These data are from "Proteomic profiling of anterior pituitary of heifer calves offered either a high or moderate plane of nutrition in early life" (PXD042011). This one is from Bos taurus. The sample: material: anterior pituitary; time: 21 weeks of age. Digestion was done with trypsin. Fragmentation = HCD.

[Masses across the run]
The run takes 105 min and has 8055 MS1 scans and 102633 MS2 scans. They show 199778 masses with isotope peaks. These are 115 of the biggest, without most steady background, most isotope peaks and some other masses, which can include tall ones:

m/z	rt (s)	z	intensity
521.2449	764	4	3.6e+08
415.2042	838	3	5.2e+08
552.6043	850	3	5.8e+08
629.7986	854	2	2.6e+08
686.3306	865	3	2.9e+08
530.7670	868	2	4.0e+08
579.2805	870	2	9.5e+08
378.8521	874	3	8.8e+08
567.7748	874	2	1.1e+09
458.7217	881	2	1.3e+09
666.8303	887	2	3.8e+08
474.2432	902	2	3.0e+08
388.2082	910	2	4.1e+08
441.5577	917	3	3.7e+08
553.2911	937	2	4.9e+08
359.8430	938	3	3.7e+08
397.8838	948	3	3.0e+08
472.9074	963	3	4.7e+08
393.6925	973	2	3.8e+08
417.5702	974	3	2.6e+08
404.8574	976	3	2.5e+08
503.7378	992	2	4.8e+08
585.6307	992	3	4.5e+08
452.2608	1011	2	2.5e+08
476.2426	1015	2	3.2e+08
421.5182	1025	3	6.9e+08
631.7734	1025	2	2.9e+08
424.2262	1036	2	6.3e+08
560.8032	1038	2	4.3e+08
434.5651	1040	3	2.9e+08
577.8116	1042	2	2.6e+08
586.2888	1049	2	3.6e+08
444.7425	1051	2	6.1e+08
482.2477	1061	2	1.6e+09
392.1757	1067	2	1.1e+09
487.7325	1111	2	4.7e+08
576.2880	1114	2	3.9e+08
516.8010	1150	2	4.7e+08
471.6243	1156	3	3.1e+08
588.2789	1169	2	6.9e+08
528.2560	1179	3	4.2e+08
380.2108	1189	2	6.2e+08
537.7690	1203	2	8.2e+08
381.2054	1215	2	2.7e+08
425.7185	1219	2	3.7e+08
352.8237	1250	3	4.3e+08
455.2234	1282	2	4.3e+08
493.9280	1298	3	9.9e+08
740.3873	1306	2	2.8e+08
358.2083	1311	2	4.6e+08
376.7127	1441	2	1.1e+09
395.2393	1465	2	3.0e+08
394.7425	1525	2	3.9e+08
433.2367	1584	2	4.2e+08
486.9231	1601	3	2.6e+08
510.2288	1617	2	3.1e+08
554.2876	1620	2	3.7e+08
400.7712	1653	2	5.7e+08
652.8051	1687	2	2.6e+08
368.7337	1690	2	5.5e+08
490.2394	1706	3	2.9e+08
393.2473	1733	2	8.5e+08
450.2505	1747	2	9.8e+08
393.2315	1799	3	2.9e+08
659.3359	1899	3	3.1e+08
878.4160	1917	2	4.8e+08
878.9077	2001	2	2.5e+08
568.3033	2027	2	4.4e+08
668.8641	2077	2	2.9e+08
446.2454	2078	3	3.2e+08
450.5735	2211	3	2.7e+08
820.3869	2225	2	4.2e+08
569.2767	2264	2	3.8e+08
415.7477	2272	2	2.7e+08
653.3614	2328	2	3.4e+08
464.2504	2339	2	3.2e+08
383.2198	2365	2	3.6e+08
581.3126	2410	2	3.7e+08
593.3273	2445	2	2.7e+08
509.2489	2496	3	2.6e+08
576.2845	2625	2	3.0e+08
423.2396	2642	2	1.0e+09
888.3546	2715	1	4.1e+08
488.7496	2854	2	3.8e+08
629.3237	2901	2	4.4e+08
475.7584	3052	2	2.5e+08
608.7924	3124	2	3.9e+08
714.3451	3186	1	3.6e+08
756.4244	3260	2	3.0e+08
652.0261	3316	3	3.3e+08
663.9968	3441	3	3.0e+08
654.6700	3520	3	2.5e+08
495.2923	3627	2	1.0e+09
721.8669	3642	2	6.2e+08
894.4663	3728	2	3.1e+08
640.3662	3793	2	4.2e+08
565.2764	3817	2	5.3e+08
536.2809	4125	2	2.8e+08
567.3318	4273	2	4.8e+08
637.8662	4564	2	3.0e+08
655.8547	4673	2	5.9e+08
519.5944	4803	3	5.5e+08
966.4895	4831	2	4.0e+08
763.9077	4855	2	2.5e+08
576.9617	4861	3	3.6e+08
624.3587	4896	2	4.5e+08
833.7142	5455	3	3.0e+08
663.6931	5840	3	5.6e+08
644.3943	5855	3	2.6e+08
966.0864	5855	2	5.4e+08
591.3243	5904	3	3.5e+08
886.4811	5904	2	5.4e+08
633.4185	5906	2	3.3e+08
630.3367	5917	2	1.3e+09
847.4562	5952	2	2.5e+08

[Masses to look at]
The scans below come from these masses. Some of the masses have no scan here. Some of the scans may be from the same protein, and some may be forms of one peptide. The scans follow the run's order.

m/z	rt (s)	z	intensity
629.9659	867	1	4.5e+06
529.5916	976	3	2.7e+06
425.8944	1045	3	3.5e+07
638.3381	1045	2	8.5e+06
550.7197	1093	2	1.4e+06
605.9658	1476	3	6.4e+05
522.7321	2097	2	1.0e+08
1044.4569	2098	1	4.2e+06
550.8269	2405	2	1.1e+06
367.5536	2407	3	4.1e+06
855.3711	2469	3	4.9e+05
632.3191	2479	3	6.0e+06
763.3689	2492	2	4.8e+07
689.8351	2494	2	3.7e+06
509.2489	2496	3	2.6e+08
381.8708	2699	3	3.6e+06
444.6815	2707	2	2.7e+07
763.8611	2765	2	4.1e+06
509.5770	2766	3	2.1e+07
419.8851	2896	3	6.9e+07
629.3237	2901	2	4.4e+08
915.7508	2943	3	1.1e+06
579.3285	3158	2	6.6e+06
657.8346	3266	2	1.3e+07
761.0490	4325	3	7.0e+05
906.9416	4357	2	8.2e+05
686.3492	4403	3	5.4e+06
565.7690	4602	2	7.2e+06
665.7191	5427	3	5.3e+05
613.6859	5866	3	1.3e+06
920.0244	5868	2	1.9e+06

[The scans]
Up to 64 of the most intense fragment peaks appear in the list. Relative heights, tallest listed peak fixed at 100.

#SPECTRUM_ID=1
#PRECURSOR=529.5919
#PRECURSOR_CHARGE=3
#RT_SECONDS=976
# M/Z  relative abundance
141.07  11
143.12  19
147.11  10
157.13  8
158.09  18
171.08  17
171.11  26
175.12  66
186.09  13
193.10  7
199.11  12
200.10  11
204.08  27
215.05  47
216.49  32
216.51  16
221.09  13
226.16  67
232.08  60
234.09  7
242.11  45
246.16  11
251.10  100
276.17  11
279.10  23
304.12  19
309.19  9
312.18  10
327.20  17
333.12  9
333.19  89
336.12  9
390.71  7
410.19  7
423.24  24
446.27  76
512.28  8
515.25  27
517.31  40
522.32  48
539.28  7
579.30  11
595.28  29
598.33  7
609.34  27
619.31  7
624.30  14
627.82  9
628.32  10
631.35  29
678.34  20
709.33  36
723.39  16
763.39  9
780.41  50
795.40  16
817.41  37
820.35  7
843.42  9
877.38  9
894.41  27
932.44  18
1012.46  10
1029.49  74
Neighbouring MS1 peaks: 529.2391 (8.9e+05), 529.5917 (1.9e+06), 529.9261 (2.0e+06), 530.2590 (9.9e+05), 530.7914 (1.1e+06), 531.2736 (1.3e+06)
Peak annotations: 158.09 = y(1)-NH3 | 171.11 = int TP-CO | 175.12 = y(1) | 186.09 = int NA | 199.11 = int TP | 204.08 = a(2) | 226.16 = int PK | 232.08 = b(2) | 246.16 = y(2) | 309.19 = int TPK-H2O | 327.20 = int TPK | 333.12 = b(3) | 333.19 = y(3) | 446.27 = y(4) | 515.25 = y(10)++ | 517.31 = y(5) | 579.30 = y(11)++ | 619.31 = y(12)-NH3++ | 624.30 = int PKPN(+0.98)GE | 627.82 = y(12)++ | 628.32 = y(12)++ M+1 | 631.35 = y(6) | 678.34 = y(13)++ | 817.41 = y(8) | 932.44 = y(9) | 1012.46 = y(10)-NH3 | 1029.49 = y(10)
Peptide candidates:
* AC(+57.02)TPKPN(+0.98)GENAISAR (confident, 99%)

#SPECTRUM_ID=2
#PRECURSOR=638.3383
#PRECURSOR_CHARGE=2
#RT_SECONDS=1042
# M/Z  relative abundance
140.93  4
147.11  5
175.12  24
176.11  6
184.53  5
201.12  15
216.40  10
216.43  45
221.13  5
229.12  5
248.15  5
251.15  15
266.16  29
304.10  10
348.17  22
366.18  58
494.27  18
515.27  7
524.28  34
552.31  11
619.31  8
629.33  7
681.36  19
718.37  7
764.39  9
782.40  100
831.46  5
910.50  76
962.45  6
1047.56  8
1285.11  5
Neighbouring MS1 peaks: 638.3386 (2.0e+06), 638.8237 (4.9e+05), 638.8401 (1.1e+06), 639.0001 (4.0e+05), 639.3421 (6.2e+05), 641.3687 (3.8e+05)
Peak annotations: 175.12 = y(1) | 201.12 = a(2) | 229.12 = b(2) | 251.15 = int LH | 266.16 = int HK | 348.17 = b(3)-H2O | 366.18 = b(3) | 494.27 = b(4) | 524.28 = y(8)++ | 552.31 = y(4) | 629.33 = precursor-H2O++ | 681.36 = y(5) | 764.39 = y(6)-H2O | 782.40 = y(6) | 910.50 = y(7) | 1047.56 = y(8)
Peptide candidates:
* DLHKTETYLR (confident, 99%)

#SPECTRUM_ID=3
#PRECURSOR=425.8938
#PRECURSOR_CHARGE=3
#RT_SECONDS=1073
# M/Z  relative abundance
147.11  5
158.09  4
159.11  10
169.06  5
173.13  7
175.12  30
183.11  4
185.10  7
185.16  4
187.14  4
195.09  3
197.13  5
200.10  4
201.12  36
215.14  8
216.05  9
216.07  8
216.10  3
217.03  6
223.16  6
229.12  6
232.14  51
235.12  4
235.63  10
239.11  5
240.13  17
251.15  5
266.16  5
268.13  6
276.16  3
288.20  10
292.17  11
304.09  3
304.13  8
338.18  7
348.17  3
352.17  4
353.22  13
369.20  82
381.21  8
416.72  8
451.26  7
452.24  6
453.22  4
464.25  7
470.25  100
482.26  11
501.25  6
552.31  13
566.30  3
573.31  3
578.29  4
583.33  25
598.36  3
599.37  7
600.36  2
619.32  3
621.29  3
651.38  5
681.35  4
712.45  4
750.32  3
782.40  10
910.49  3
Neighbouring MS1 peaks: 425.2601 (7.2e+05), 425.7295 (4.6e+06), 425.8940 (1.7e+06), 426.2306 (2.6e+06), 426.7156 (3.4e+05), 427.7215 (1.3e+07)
The same neutral mass as scan 2, at another charge. The peaks in common include that scan's b(2), y(1), y(4), y(5), y(6) and y(7).
Peak annotations: 158.09 = y(1)-NH3 | 175.12 = y(1) | 201.12 = a(2) | 229.12 = b(2) | 288.20 = y(2) | 338.18 = a(3) | 348.17 = b(3)-H2O | 451.26 = y(3) | 552.31 = y(4) | 578.29 = b(5)-NH3 | 681.35 = y(5) | 782.40 = y(6) | 910.49 = y(7)
Peptide candidates:
* DLHKTETYLR (confident, 99%)

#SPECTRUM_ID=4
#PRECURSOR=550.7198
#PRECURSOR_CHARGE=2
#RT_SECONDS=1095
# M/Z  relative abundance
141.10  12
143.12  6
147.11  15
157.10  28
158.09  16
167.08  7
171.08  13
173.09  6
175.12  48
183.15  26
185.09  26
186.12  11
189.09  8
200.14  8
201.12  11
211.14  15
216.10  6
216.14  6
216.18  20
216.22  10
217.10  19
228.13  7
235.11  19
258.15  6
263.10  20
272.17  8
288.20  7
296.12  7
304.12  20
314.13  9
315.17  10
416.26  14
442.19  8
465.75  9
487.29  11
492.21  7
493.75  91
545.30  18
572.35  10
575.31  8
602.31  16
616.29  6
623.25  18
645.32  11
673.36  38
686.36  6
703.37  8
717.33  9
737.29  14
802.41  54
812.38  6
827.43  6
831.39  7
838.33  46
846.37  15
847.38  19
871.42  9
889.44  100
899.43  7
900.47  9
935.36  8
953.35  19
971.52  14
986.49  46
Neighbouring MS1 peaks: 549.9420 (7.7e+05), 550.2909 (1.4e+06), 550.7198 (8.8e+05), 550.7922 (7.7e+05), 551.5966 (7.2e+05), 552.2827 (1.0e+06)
Peak annotations: 235.11 = a(2) | 263.10 = b(2) | 492.21 = y(4) | 623.25 = y(5) | 737.29 = y(6) | 838.33 = y(7) | 935.36 = y(8)-H2O | 953.35 = y(8)
Peptide candidates:
* FDTNMRSDD (probable, 90%)
Likely also present: IPSEQEQLR (2+), giving 175.12 = y(1) | 211.14 = b(2) | 288.20 = y(2) | 416.26 = y(3) | 545.30 = y(4) | 673.36 = y(5) | 802.41 = y(6) | 812.38 = b(7) | 889.44 = y(7) | 986.49 = y(8)

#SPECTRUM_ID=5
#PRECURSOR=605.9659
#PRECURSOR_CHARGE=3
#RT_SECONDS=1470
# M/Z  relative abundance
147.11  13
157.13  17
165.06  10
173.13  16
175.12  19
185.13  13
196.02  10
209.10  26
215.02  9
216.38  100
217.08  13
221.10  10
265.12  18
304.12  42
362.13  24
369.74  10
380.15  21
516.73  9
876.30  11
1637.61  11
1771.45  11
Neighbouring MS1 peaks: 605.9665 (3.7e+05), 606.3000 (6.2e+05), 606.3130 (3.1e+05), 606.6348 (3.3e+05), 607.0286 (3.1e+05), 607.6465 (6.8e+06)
Peak annotations: -
Peptide candidates: unidentified

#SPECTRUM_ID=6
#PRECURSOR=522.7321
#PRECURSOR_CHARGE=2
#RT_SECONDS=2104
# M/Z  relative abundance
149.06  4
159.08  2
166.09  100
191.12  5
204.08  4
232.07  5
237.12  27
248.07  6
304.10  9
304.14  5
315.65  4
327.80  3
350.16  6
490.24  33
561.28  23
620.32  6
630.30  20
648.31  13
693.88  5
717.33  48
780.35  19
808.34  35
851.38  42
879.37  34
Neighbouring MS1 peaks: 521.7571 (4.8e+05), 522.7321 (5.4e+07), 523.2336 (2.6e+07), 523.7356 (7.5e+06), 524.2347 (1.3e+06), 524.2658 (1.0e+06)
Peak annotations: 159.08 = int AS | 166.09 = y(1) | 204.08 = int C(+57.02)A-CO | 232.07 = int C(+57.02)A | 237.12 = y(2) | 248.07 = int SC(+57.02) | 315.65 = b(6)-H2O++ | 490.24 = b(4) | 561.28 = b(5) | 620.32 = a(6) | 630.30 = b(6)-H2O | 648.31 = b(6) | 780.35 = a(7) | 808.34 = b(7) | 851.38 = a(8) | 879.37 = b(8)
Peptide candidates:
* RFGEASC(+57.02)AF (confident, 99%)

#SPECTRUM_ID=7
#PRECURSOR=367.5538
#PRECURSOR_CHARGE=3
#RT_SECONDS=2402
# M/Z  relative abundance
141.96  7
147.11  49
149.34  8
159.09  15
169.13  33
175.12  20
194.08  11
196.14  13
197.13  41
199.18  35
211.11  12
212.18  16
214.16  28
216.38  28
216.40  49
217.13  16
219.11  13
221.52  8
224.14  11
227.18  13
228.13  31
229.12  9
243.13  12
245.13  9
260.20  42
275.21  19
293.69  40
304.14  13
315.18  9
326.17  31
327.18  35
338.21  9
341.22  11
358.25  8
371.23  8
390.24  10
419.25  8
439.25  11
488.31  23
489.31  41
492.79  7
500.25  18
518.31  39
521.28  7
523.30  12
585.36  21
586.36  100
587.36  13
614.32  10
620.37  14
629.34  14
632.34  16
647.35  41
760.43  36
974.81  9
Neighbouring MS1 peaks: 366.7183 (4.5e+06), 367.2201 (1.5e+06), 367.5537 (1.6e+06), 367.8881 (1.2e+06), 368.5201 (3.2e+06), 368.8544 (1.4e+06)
Peak annotations: 147.11 = y(1) | 159.09 = imm(W) | 211.11 = b(2)-NH3 | 228.13 = b(2) | 275.21 = y(2) | 341.22 = b(3) | 518.31 = y(4) | 629.34 = y(5)-H2O | 647.35 = y(5) | 760.43 = y(6)
Peptide candidates:
* VQILEGWKK (confident, 99%)

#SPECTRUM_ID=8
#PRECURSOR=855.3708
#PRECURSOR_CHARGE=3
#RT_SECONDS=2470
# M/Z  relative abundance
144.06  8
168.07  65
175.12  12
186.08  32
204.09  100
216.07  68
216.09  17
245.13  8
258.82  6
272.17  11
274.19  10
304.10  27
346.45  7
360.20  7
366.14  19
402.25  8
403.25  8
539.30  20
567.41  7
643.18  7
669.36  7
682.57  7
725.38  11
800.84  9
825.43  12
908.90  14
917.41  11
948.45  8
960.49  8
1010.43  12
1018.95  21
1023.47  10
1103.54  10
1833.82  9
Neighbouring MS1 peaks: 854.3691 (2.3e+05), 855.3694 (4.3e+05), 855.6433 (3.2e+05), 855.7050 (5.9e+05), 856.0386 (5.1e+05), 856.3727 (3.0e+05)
Peak annotations: 144.06 = oxonium HexNAc fragment | 168.07 = oxonium HexNAc-2H2O | 175.12 = y(1) | 186.08 = oxonium HexNAc-H2O | 204.09 = oxonium HexNAc | 274.19 = y(2) | 366.14 = oxonium HexHexNAc | 402.25 = y(3) | 539.30 = y(4) | 725.38 = y(5) | 917.41 = Y0++ | 1018.95 = Y1++ | 1103.54 = y(9) | 1833.82 = Y0
Peptide candidates:
* EMELNN(+730.26)GSAYWHQVR (probable, 90%)

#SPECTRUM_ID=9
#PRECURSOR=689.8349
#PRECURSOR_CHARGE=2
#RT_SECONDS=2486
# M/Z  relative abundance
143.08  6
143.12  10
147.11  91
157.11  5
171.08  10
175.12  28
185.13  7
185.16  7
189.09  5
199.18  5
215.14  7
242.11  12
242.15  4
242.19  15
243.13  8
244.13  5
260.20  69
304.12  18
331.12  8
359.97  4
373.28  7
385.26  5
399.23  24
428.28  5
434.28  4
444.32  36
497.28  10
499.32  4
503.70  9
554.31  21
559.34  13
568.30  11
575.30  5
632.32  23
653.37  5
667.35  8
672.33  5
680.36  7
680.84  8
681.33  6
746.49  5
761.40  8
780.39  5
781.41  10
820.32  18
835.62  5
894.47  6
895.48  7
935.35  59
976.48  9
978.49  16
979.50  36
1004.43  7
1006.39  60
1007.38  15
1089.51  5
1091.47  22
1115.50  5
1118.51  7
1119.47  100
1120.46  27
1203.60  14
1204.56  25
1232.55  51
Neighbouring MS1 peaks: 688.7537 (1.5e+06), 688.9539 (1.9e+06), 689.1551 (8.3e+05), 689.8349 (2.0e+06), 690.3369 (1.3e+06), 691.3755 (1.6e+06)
Peak annotations: 147.11 = y(1) | 185.13 = int AL | 189.09 = a(2) | 242.19 = y(2)-H2O | 260.20 = y(2) | 331.12 = b(3) | 373.28 = y(3) | 444.32 = y(4) | 503.70 = b(9)++ | 559.34 = y(5) | 632.32 = y(11)++ | 681.33 = precursor-NH3++ | 761.40 = y(7) | 820.32 = b(7) | 935.35 = b(8) | 1006.39 = b(9) | 1091.47 = a(10) | 1119.47 = b(10) | 1204.56 = a(11) | 1232.55 = b(11)
Peptide candidates:
* DTNMRSDDALLK (confident, 99%)

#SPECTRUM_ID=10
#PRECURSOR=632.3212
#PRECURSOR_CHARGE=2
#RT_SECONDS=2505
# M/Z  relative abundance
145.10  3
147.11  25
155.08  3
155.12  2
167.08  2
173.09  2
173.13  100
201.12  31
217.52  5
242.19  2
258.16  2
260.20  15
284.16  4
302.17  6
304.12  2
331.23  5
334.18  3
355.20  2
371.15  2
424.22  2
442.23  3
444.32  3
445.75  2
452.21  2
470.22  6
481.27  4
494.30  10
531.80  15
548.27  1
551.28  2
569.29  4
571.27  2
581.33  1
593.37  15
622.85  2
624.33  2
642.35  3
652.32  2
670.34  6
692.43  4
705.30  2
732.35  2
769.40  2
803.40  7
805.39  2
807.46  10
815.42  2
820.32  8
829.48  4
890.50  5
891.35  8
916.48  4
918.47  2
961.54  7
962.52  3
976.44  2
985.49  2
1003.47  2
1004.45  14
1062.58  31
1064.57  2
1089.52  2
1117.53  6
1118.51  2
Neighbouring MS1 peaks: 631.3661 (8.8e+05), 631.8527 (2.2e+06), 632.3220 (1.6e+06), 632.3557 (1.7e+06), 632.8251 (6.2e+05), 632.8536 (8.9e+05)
Against scan 9, this peptide measures about 115.03 Da lighter. Recurring here: that scan's y(1), y(2) and y(4). Moved by the same mass: that scan's b(7) to 705.30 (b(6) here), b(8) to 820.32 (b(7) here), b(10) to 1004.45 (b(9) here), b(11) to 1117.53 (b(10) here).
Peak annotations: 147.11 = y(1) | 242.19 = y(2)-H2O | 260.20 = y(2) | 444.32 = y(4) | 705.30 = b(6) | 820.32 = b(7) | 1004.45 = b(9) | 1117.53 = b(10)
Peptide candidates:
* TNMRSDDALLK (confident, 99%)

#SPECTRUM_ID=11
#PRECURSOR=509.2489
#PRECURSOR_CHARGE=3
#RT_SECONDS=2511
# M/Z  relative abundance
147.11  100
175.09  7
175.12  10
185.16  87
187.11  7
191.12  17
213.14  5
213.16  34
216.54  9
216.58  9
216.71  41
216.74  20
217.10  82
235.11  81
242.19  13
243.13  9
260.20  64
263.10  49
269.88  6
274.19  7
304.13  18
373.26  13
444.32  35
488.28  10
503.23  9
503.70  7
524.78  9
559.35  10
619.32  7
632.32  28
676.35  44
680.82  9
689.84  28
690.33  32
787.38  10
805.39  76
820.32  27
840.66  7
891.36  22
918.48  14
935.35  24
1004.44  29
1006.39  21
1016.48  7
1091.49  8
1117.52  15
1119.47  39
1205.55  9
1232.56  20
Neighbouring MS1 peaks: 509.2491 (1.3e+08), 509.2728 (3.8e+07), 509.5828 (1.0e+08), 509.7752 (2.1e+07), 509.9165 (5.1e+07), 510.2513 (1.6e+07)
Relative to scan 9, the neutral mass is about 147.07 Da heavier. The peaks in common include that scan's y(1), y(2), y(4), y(5) and y(11)++.
Peak annotations: 147.11 = y(1) | 235.11 = a(2) | 242.19 = y(2)-H2O | 260.20 = y(2) | 263.10 = b(2) | 444.32 = y(4) | 524.78 = y(9)++ | 559.35 = y(5) | 632.32 = y(11)++ | 680.82 = y(12)-H2O++ | 689.84 = y(12)++
Peptide candidates:
* FDTNMRSDDALLK (confident, 99%)

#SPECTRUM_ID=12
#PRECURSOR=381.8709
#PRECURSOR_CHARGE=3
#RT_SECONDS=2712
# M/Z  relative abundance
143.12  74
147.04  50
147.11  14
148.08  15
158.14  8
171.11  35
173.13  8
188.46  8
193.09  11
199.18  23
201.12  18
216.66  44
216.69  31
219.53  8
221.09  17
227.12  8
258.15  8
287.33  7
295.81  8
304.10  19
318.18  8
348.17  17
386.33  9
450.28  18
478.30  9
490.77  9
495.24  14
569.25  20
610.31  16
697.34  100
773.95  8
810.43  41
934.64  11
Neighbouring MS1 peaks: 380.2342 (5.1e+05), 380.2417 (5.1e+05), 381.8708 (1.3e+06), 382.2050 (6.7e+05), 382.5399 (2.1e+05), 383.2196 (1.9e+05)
Peak annotations: 147.11 = y(1) | 193.09 = a(2) | 221.09 = b(2) | 450.28 = y(3) | 490.77 = y(8)++ | 610.31 = y(4) | 697.34 = y(5) | 810.43 = y(6)
Peptide candidates:
* YGLLSC(+57.02)FRK (confident, 99%)

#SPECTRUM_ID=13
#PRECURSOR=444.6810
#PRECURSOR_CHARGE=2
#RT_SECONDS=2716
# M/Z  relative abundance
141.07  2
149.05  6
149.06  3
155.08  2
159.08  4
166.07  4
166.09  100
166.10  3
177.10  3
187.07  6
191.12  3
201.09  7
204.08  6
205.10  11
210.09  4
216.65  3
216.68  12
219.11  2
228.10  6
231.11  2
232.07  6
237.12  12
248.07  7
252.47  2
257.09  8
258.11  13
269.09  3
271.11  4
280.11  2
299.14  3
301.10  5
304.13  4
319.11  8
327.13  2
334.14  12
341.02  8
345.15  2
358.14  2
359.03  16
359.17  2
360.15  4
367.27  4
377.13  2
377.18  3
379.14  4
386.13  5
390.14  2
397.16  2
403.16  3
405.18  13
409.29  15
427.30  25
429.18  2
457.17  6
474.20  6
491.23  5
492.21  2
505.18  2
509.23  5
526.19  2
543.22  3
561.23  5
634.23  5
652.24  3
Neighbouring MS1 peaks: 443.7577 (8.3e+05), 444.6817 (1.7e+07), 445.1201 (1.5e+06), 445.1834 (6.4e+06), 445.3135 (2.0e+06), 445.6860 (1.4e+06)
Relative to scan 6, this peptide measures about 156.10 Da lighter. Shared peaks include scan 6's y(1) and y(2). Shifted by that mass: that scan's b(4) to 334.14 (b(3) here), b(5) to 405.18 (b(4) here), b(6) to 492.21 (b(5) here), b(7) to 652.24 (b(6) here).
Peak annotations: 166.09 = y(1) | 177.10 = a(2) | 205.10 = b(2) | 219.11 = y(2)-H2O | 237.12 = y(2) | 258.11 = int GEA | 301.10 = int ASC(+57.02)-H2O | 319.11 = int ASC(+57.02) | 334.14 = b(3) | 377.18 = a(4) | 379.14 = y(3)-H2O | 390.14 = int ASC(+57.02)A | 397.16 = y(3) | 405.18 = b(4) | 474.20 = b(5)-H2O | 492.21 = b(5) | 634.23 = b(6)-H2O | 652.24 = b(6)
Peptide candidates:
* FGEASC(+57.02)AF (confident, 99%)

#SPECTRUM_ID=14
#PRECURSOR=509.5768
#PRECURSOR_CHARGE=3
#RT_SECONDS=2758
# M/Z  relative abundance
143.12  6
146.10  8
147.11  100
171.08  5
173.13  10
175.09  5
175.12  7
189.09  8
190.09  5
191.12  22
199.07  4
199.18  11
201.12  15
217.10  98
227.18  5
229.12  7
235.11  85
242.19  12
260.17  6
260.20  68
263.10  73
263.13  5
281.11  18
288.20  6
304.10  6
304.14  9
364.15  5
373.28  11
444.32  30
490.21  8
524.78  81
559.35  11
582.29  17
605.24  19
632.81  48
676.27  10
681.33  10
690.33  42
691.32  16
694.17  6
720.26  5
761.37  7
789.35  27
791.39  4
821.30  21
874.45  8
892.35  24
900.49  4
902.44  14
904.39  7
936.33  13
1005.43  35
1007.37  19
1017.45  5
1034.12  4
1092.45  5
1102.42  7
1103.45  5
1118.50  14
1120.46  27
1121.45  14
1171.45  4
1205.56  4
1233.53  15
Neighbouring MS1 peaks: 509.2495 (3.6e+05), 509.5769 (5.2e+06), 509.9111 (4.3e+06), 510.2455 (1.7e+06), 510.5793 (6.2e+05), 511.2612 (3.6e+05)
Against scan 11, this peptide measures about 0.98 Da heavier. Shared peaks include that scan's b(2), y(1), y(2), y(4), y(5) and y(9)++. Moved by the same mass, divided by the ion's charge: that scan's y(11)++ to 632.81, y(12)++ to 690.33.
Peak annotations: 147.11 = y(1) | 199.18 = int LL-CO | 227.18 = int LL | 235.11 = a(2) | 242.19 = y(2)-H2O | 260.20 = y(2) | 263.10 = b(2) | 364.15 = b(3) | 373.28 = y(3) | 444.32 = y(4) | 490.21 = int N(+0.98)MRS | 524.78 = y(9)++ | 559.35 = y(5) | 582.29 = y(10)++ | 632.81 = y(11)++ | 681.33 = y(12)-H2O++ | 690.33 = y(12)++ | 900.49 = y(8)-NH3
Peptide candidates:
* FDTN(+0.98)MRSDDALLK (confident, 99%)

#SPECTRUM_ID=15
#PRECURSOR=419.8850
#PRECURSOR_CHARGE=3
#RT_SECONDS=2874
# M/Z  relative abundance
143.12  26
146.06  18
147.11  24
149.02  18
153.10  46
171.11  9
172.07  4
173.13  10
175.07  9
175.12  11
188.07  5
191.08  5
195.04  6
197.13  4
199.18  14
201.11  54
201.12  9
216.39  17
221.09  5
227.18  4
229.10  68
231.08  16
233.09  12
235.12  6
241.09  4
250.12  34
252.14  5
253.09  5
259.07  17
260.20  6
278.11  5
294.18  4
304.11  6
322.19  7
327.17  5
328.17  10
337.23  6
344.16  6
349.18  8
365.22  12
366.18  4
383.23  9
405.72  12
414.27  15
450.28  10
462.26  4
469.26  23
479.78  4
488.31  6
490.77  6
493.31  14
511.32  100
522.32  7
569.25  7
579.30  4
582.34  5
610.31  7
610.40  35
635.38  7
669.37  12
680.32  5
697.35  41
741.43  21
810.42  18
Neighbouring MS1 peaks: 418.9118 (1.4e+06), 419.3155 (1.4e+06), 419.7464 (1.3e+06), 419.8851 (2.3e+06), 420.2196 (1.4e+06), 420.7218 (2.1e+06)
Compared with scan 12, this peptide measures about 114.04 Da heavier. Shared peaks include that scan's y(1), y(3), y(4), y(5), y(6) and y(8)++.
Peak annotations: 147.11 = y(1) | 250.12 = a(2) | 278.11 = b(2) | 349.18 = y(5)++ | 405.72 = y(6)++ | 450.28 = y(3) | 462.26 = y(7)++ | 490.77 = y(8)++ | 610.31 = y(4) | 680.32 = y(5)-NH3 | 697.35 = y(5) | 810.42 = y(6)
Peptide candidates:
* NYGLLSC(+57.02)FRK (confident, 99%)

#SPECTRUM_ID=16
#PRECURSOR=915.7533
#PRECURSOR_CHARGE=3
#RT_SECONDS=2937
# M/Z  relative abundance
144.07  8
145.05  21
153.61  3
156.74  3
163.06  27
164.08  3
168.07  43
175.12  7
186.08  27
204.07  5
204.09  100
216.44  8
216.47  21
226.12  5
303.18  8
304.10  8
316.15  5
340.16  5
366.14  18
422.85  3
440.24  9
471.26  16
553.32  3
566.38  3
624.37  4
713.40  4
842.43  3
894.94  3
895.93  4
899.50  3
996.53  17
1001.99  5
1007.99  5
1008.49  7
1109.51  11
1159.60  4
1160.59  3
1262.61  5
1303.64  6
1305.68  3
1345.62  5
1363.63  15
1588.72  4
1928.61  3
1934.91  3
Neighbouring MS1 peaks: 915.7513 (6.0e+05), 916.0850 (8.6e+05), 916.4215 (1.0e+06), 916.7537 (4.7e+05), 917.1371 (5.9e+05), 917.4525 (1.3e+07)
Peak annotations: 144.07 = oxonium HexNAc fragment | 168.07 = oxonium HexNAc-2H2O | 175.12 = y(1) | 186.08 = oxonium HexNAc-H2O | 204.09 = oxonium HexNAc | 303.18 = y(2) | 316.15 = b(3) | 340.16 = int PANG | 366.14 = oxonium HexHexNAc | 440.24 = y(3) | 553.32 = y(4) | 996.53 = y(8) | 1007.99 = Y0++ | 1008.49 = Y0++ M+1 | 1109.51 = Y1++ | 1159.60 = y(9) | 1303.64 = y(11)
Peptide candidates:
* SDLNPAN(+730.26)GSYPFQALHQR (probable, 90%)

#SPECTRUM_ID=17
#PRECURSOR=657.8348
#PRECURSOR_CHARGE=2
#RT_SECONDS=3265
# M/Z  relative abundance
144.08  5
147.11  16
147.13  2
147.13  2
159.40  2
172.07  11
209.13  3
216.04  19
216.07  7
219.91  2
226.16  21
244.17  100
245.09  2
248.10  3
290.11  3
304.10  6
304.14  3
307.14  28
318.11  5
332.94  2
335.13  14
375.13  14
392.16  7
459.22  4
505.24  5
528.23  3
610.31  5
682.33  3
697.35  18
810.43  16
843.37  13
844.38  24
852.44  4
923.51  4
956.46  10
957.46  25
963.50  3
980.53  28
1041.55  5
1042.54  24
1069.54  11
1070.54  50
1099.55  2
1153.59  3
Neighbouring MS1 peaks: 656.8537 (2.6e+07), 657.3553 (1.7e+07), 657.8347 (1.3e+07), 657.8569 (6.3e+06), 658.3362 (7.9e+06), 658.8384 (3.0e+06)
Compared with scan 15, this peptide measures about 57.02 Da heavier. Shared peaks include scan 15's y(1), y(4), y(5) and y(6). Shifted by that mass: scan 15's b(2) to 335.13.
Peak annotations: 144.08 = a(1) | 147.11 = y(1) | 172.07 = b(1) | 307.14 = a(2) | 318.11 = b(2)-NH3 | 335.13 = b(2) | 375.13 = b(3)-NH3 | 392.16 = b(3) | 505.24 = b(4) | 610.31 = y(4) | 697.35 = y(5) | 810.43 = y(6) | 923.51 = y(7) | 963.50 = y(8)-NH3 | 980.53 = y(8)
Peptide candidates:
* (+57.02)-NYGLLSC(+57.02)FRK (likely, 80%)

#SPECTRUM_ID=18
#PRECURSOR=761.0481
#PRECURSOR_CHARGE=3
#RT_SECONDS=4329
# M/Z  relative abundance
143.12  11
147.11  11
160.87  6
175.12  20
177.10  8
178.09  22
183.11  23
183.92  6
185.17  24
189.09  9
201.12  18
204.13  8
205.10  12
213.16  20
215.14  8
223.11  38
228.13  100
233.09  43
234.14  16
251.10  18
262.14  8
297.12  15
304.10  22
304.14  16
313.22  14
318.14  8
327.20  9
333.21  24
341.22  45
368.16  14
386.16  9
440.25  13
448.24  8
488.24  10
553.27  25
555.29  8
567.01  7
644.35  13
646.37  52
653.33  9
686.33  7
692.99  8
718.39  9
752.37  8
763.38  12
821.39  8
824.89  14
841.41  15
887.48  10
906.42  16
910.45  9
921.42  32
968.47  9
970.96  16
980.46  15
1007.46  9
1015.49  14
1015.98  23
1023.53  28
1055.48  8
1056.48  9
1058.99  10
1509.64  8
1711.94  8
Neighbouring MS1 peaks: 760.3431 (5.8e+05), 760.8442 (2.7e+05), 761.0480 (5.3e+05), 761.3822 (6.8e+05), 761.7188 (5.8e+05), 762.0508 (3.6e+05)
Peak annotations: 147.11 = y(1) | 228.13 = b(3) | 234.14 = y(2) | 313.22 = a(4) | 333.21 = y(3) | 341.22 = b(4) | 448.24 = y(4) | 718.39 = y(13)++ | 841.41 = y(15)++ | 887.48 = y(8) | 921.42 = y(16)++ | 970.96 = y(17)++ | 1015.49 = b(19)-H2O++ | 1015.98 = b(19)-NH3++
Peptide candidates:
* GAVLVC(+57.02)DMSSNFLSRPVDVSK (confident, 99%)

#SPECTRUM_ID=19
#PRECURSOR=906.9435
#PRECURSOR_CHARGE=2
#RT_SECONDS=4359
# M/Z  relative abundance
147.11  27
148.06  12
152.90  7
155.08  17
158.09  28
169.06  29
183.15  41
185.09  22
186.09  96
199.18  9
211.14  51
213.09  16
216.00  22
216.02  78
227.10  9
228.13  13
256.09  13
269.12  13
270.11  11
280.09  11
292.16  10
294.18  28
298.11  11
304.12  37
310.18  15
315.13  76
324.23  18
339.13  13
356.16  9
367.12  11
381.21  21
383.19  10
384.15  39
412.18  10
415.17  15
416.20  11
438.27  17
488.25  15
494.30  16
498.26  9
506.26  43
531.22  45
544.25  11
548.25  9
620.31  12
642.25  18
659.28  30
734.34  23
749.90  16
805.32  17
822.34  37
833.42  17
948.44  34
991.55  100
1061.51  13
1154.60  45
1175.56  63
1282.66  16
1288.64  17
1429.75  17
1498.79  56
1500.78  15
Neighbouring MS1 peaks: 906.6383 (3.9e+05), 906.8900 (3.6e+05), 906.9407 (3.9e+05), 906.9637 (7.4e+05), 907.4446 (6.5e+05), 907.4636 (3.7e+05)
Peak annotations: 147.11 = y(1) | 185.09 = a(2) | 213.09 = b(2) | 269.12 = int PGN | 270.11 = b(3) | 292.16 = y(2)-H2O | 310.18 = y(2) | 356.16 = a(4) | 367.12 = b(4)-NH3 | 381.21 = y(3) | 384.15 = b(4) | 494.30 = y(4) | 498.26 = int PAETV | 531.22 = b(5) | 642.25 = b(6)-NH3 | 659.28 = b(6) | 805.32 = b(7)-NH3 | 822.34 = b(7) | 991.55 = y(9) | 1154.60 = y(10) | 1282.66 = y(11) | 1429.75 = y(12)
Peptide candidates:
* DPGNFQYPAETVLAYK (confident, 99%)
Likely also present: NAEPLINLDVNNPDFK (2+), giving 186.09 = b(2) | 294.18 = y(2) | 315.13 = b(3) | 412.18 = b(4) | 506.26 = y(4) | 734.34 = y(6) | 833.42 = y(7) | 948.44 = y(8) | 1498.79 = y(13)

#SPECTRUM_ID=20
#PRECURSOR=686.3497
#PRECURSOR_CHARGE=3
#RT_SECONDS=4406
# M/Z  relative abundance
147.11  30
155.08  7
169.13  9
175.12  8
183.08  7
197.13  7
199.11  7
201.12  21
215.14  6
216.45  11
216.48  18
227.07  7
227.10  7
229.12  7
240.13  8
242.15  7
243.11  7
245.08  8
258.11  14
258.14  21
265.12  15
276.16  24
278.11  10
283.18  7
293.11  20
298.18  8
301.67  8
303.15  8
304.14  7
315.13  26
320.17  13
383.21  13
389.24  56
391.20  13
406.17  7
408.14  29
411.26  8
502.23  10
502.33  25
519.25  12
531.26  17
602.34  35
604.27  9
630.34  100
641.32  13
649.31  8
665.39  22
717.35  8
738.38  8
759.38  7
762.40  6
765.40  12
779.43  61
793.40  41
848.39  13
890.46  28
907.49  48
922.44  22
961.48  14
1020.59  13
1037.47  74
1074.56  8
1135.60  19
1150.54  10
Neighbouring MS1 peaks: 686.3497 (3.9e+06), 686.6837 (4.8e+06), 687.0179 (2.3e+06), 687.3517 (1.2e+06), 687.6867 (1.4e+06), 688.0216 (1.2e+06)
Peak annotations: 147.11 = y(1) | 155.08 = int GP | 201.12 = int DL-CO | 227.07 = int ED-H2O | 229.12 = int DL | 242.15 = int LQ | 243.11 = int QN | 245.08 = int ED | 258.14 = y(2)-H2O | 265.12 = int YE-CO | 276.16 = y(2) | 278.11 = int NY | 293.11 = int YE | 303.15 = b(2)-NH3 | 320.17 = b(2) | 389.24 = y(3) | 391.20 = int NYI | 406.17 = int QNY | 408.14 = int YED | 502.33 = y(4) | 531.26 = b(5) | 602.34 = a(6) | 630.34 = b(6) | 665.39 = y(5) | 765.40 = a(7) | 779.43 = y(6) | 793.40 = b(7) | 890.46 = y(7)-NH3 | 907.49 = y(7) | 922.44 = b(8) | 1037.47 = b(9) | 1135.60 = y(9) | 1150.54 = b(10)
Peptide candidates:
* YRGPGVYEDLQNYILEK (confident, 99%)
Likely also present: TPVLLMLGQEDR (2+), giving 175.12 = y(1) | 199.11 = b(2) | 298.18 = b(3) | 411.26 = b(4) | 604.27 = y(5) | 717.35 = y(6) | 961.48 = y(8) | 1074.56 = y(9)

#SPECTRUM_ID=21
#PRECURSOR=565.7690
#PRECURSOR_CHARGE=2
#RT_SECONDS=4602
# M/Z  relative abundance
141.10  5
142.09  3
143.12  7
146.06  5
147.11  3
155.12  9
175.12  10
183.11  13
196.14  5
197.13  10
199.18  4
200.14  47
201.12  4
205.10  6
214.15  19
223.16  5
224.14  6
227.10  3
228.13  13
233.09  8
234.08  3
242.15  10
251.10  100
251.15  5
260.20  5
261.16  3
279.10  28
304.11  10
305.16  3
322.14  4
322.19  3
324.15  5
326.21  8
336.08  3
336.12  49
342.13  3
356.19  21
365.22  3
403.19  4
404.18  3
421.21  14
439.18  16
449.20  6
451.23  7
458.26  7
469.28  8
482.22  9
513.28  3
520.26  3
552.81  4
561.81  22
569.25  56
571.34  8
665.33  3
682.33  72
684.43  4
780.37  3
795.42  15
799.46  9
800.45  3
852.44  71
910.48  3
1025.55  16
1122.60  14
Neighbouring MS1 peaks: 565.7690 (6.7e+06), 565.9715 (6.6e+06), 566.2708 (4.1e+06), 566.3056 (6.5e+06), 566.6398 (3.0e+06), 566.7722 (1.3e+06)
Peak annotations: 175.12 = y(1) | 183.11 = int LS-H2O | 201.12 = int LS | 251.10 = a(2) | 279.10 = b(2) | 305.16 = y(2)-NH3 | 322.19 = y(2) | 336.12 = b(3) | 421.21 = a(4) | 449.20 = b(4) | 482.22 = y(3) | 569.25 = y(4) | 682.33 = y(5) | 795.42 = y(6) | 852.44 = y(7)
Peptide candidates:
* N(+0.98)YGLLSC(+57.02)FR (confident, 98%)

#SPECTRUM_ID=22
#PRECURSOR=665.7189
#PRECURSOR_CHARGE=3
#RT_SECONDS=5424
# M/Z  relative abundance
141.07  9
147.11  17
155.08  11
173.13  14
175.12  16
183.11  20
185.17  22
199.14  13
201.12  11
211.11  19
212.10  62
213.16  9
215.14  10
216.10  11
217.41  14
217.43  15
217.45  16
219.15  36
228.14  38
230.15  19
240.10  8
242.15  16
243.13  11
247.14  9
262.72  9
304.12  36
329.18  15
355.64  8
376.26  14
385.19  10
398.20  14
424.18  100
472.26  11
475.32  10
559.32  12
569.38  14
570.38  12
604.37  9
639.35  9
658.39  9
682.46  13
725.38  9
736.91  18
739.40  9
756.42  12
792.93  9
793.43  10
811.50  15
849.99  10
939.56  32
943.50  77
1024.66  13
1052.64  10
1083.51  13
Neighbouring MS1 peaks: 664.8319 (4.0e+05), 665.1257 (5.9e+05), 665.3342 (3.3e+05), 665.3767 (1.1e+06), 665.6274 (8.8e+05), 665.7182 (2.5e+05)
Peak annotations: 175.12 = y(1) | 385.19 = int PGMV | 472.26 = y(9)++ | 559.32 = y(5) | 569.38 = b(5) | 658.39 = y(6) | 682.46 = b(6) | 811.50 = b(7) | 939.56 = b(8) | 943.50 = y(9) | 1024.66 = a(9) | 1052.64 = b(9)
Peptide candidates:
* RVLTVLEQIPGMVVVADR (probable, 90%)

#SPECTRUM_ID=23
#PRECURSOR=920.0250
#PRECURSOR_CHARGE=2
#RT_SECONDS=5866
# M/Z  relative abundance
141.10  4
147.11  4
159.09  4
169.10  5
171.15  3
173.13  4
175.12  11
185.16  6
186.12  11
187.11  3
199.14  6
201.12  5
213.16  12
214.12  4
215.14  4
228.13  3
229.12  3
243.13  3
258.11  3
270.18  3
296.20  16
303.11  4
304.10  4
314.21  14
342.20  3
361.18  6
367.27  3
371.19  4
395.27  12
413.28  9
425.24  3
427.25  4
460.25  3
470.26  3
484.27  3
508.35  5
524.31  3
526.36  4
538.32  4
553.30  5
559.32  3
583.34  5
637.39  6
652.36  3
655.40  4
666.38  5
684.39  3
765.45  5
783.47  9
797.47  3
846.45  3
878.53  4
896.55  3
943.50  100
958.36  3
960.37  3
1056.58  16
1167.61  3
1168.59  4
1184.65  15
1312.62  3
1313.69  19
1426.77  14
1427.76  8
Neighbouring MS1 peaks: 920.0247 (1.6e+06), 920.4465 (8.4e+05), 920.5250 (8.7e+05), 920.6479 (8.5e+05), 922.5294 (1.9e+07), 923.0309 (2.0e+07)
Relative to scan 22, this peptide measures about 156.10 Da lighter. Recurring here: scan 22's y(1), y(5) and y(9). Shifted by that mass: that scan's b(5) to 413.28 (b(4) here), b(6) to 526.36 (b(5) here), b(7) to 655.40 (b(6) here), b(8) to 783.47 (b(7) here), b(9) to 896.55 (b(8) here).
Peak annotations: 171.15 = int VV-CO | 173.13 = int TV-CO | 175.12 = y(1) | 185.16 = a(2) | 199.14 = int VV | 201.12 = int TV | 213.16 = b(2) | 215.14 = int LT | 243.13 = int LE | 258.11 = int EQ | 270.18 = int VVA | 296.20 = b(3)-H2O | 314.21 = b(3) | 342.20 = int VLE | 361.18 = y(3) | 371.19 = int LEQ | 395.27 = b(4)-H2O | 413.28 = b(4) | 460.25 = y(4) | 470.26 = int VLEQ | 508.35 = b(5)-H2O | 526.36 = b(5) | 559.32 = y(5) | 637.39 = b(6)-H2O | 655.40 = b(6) | 765.45 = b(7)-H2O | 783.47 = b(7) | 846.45 = y(8) | 878.53 = b(8)-H2O | 896.55 = b(8) | 943.50 = y(9) | 1056.58 = y(10) | 1184.65 = y(11) | 1313.69 = y(12) | 1426.77 = y(13)
Peptide candidates:
* VLTVLEQIPGMVVVADR (confident, 99%)

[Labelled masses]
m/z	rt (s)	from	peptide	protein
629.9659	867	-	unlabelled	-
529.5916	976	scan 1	AC(+57.02)TPKPN(+0.98)GENAISAR	PLBD2
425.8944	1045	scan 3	DLHKTETYLR	GH1
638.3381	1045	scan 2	DLHKTETYLR	GH1
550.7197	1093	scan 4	FDTNMRSDD	GH1
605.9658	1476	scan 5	unlabelled	-
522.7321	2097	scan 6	RFGEASC(+57.02)AF	GH1
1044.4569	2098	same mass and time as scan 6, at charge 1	RFGEASC(+57.02)AF	GH1
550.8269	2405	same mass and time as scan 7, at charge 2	VQILEGWKK	NQO1
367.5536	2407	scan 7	VQILEGWKK	NQO1
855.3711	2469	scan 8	EMELNN(+730.26)GSAYWHQVR	PLBD2
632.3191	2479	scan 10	TNMRSDDALLK	GH1
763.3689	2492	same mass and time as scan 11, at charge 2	FDTNMRSDDALLK	GH1
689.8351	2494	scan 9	DTNMRSDDALLK	GH1
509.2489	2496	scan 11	FDTNMRSDDALLK	GH1
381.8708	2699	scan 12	YGLLSC(+57.02)FRK	GH1
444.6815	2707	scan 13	FGEASC(+57.02)AF	GH1
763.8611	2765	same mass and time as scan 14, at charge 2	FDTN(+0.98)MRSDDALLK	GH1
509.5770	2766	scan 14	FDTN(+0.98)MRSDDALLK	GH1
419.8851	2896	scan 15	NYGLLSC(+57.02)FRK	GH1
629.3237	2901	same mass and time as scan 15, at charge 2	NYGLLSC(+57.02)FRK	GH1
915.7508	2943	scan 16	SDLNPAN(+730.26)GSYPFQALHQR	PLBD2
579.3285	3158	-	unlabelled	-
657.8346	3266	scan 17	(+57.02)-NYGLLSC(+57.02)FRK (uncertain)	GH1, if the peptide is right
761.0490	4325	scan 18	GAVLVC(+57.02)DMSSNFLSRPVDVSK	PSAT1
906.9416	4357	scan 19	DPGNFQYPAETVLAYK	NQO1
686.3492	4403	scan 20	YRGPGVYEDLQNYILEK	TMX4
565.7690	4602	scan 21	N(+0.98)YGLLSC(+57.02)FR	GH1
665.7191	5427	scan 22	RVLTVLEQIPGMVVVADR	PLBD2
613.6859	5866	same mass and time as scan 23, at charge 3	VLTVLEQIPGMVVVADR	PLBD2
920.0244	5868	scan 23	VLTVLEQIPGMVVVADR	PLBD2

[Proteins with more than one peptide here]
- Scans 1, 8, 16, 22 and 23: 5 peptides of Putative phospholipase B-like 2 (PLBD2, Q2KIY5). These scans cover residues 169-183, 396-413 and 494-526 of its 589 residues.
- Scans 2, 3, 4, 6, 9, 10, 11, 12, 13, 14, 15 and 21: 10 peptides of Somatotropin (GH1, P01246). These scans cover residues 171-203 and 209-217 of its 217 residues. Scan 17 may belong here too.
- Scans 7 and 19: 2 peptides of NAD(P)H dehydrogenase [quinone] 1 (NQO1, A0AAA9TJ11). These scans cover residues 97-112 and 237-245 of its 309 residues.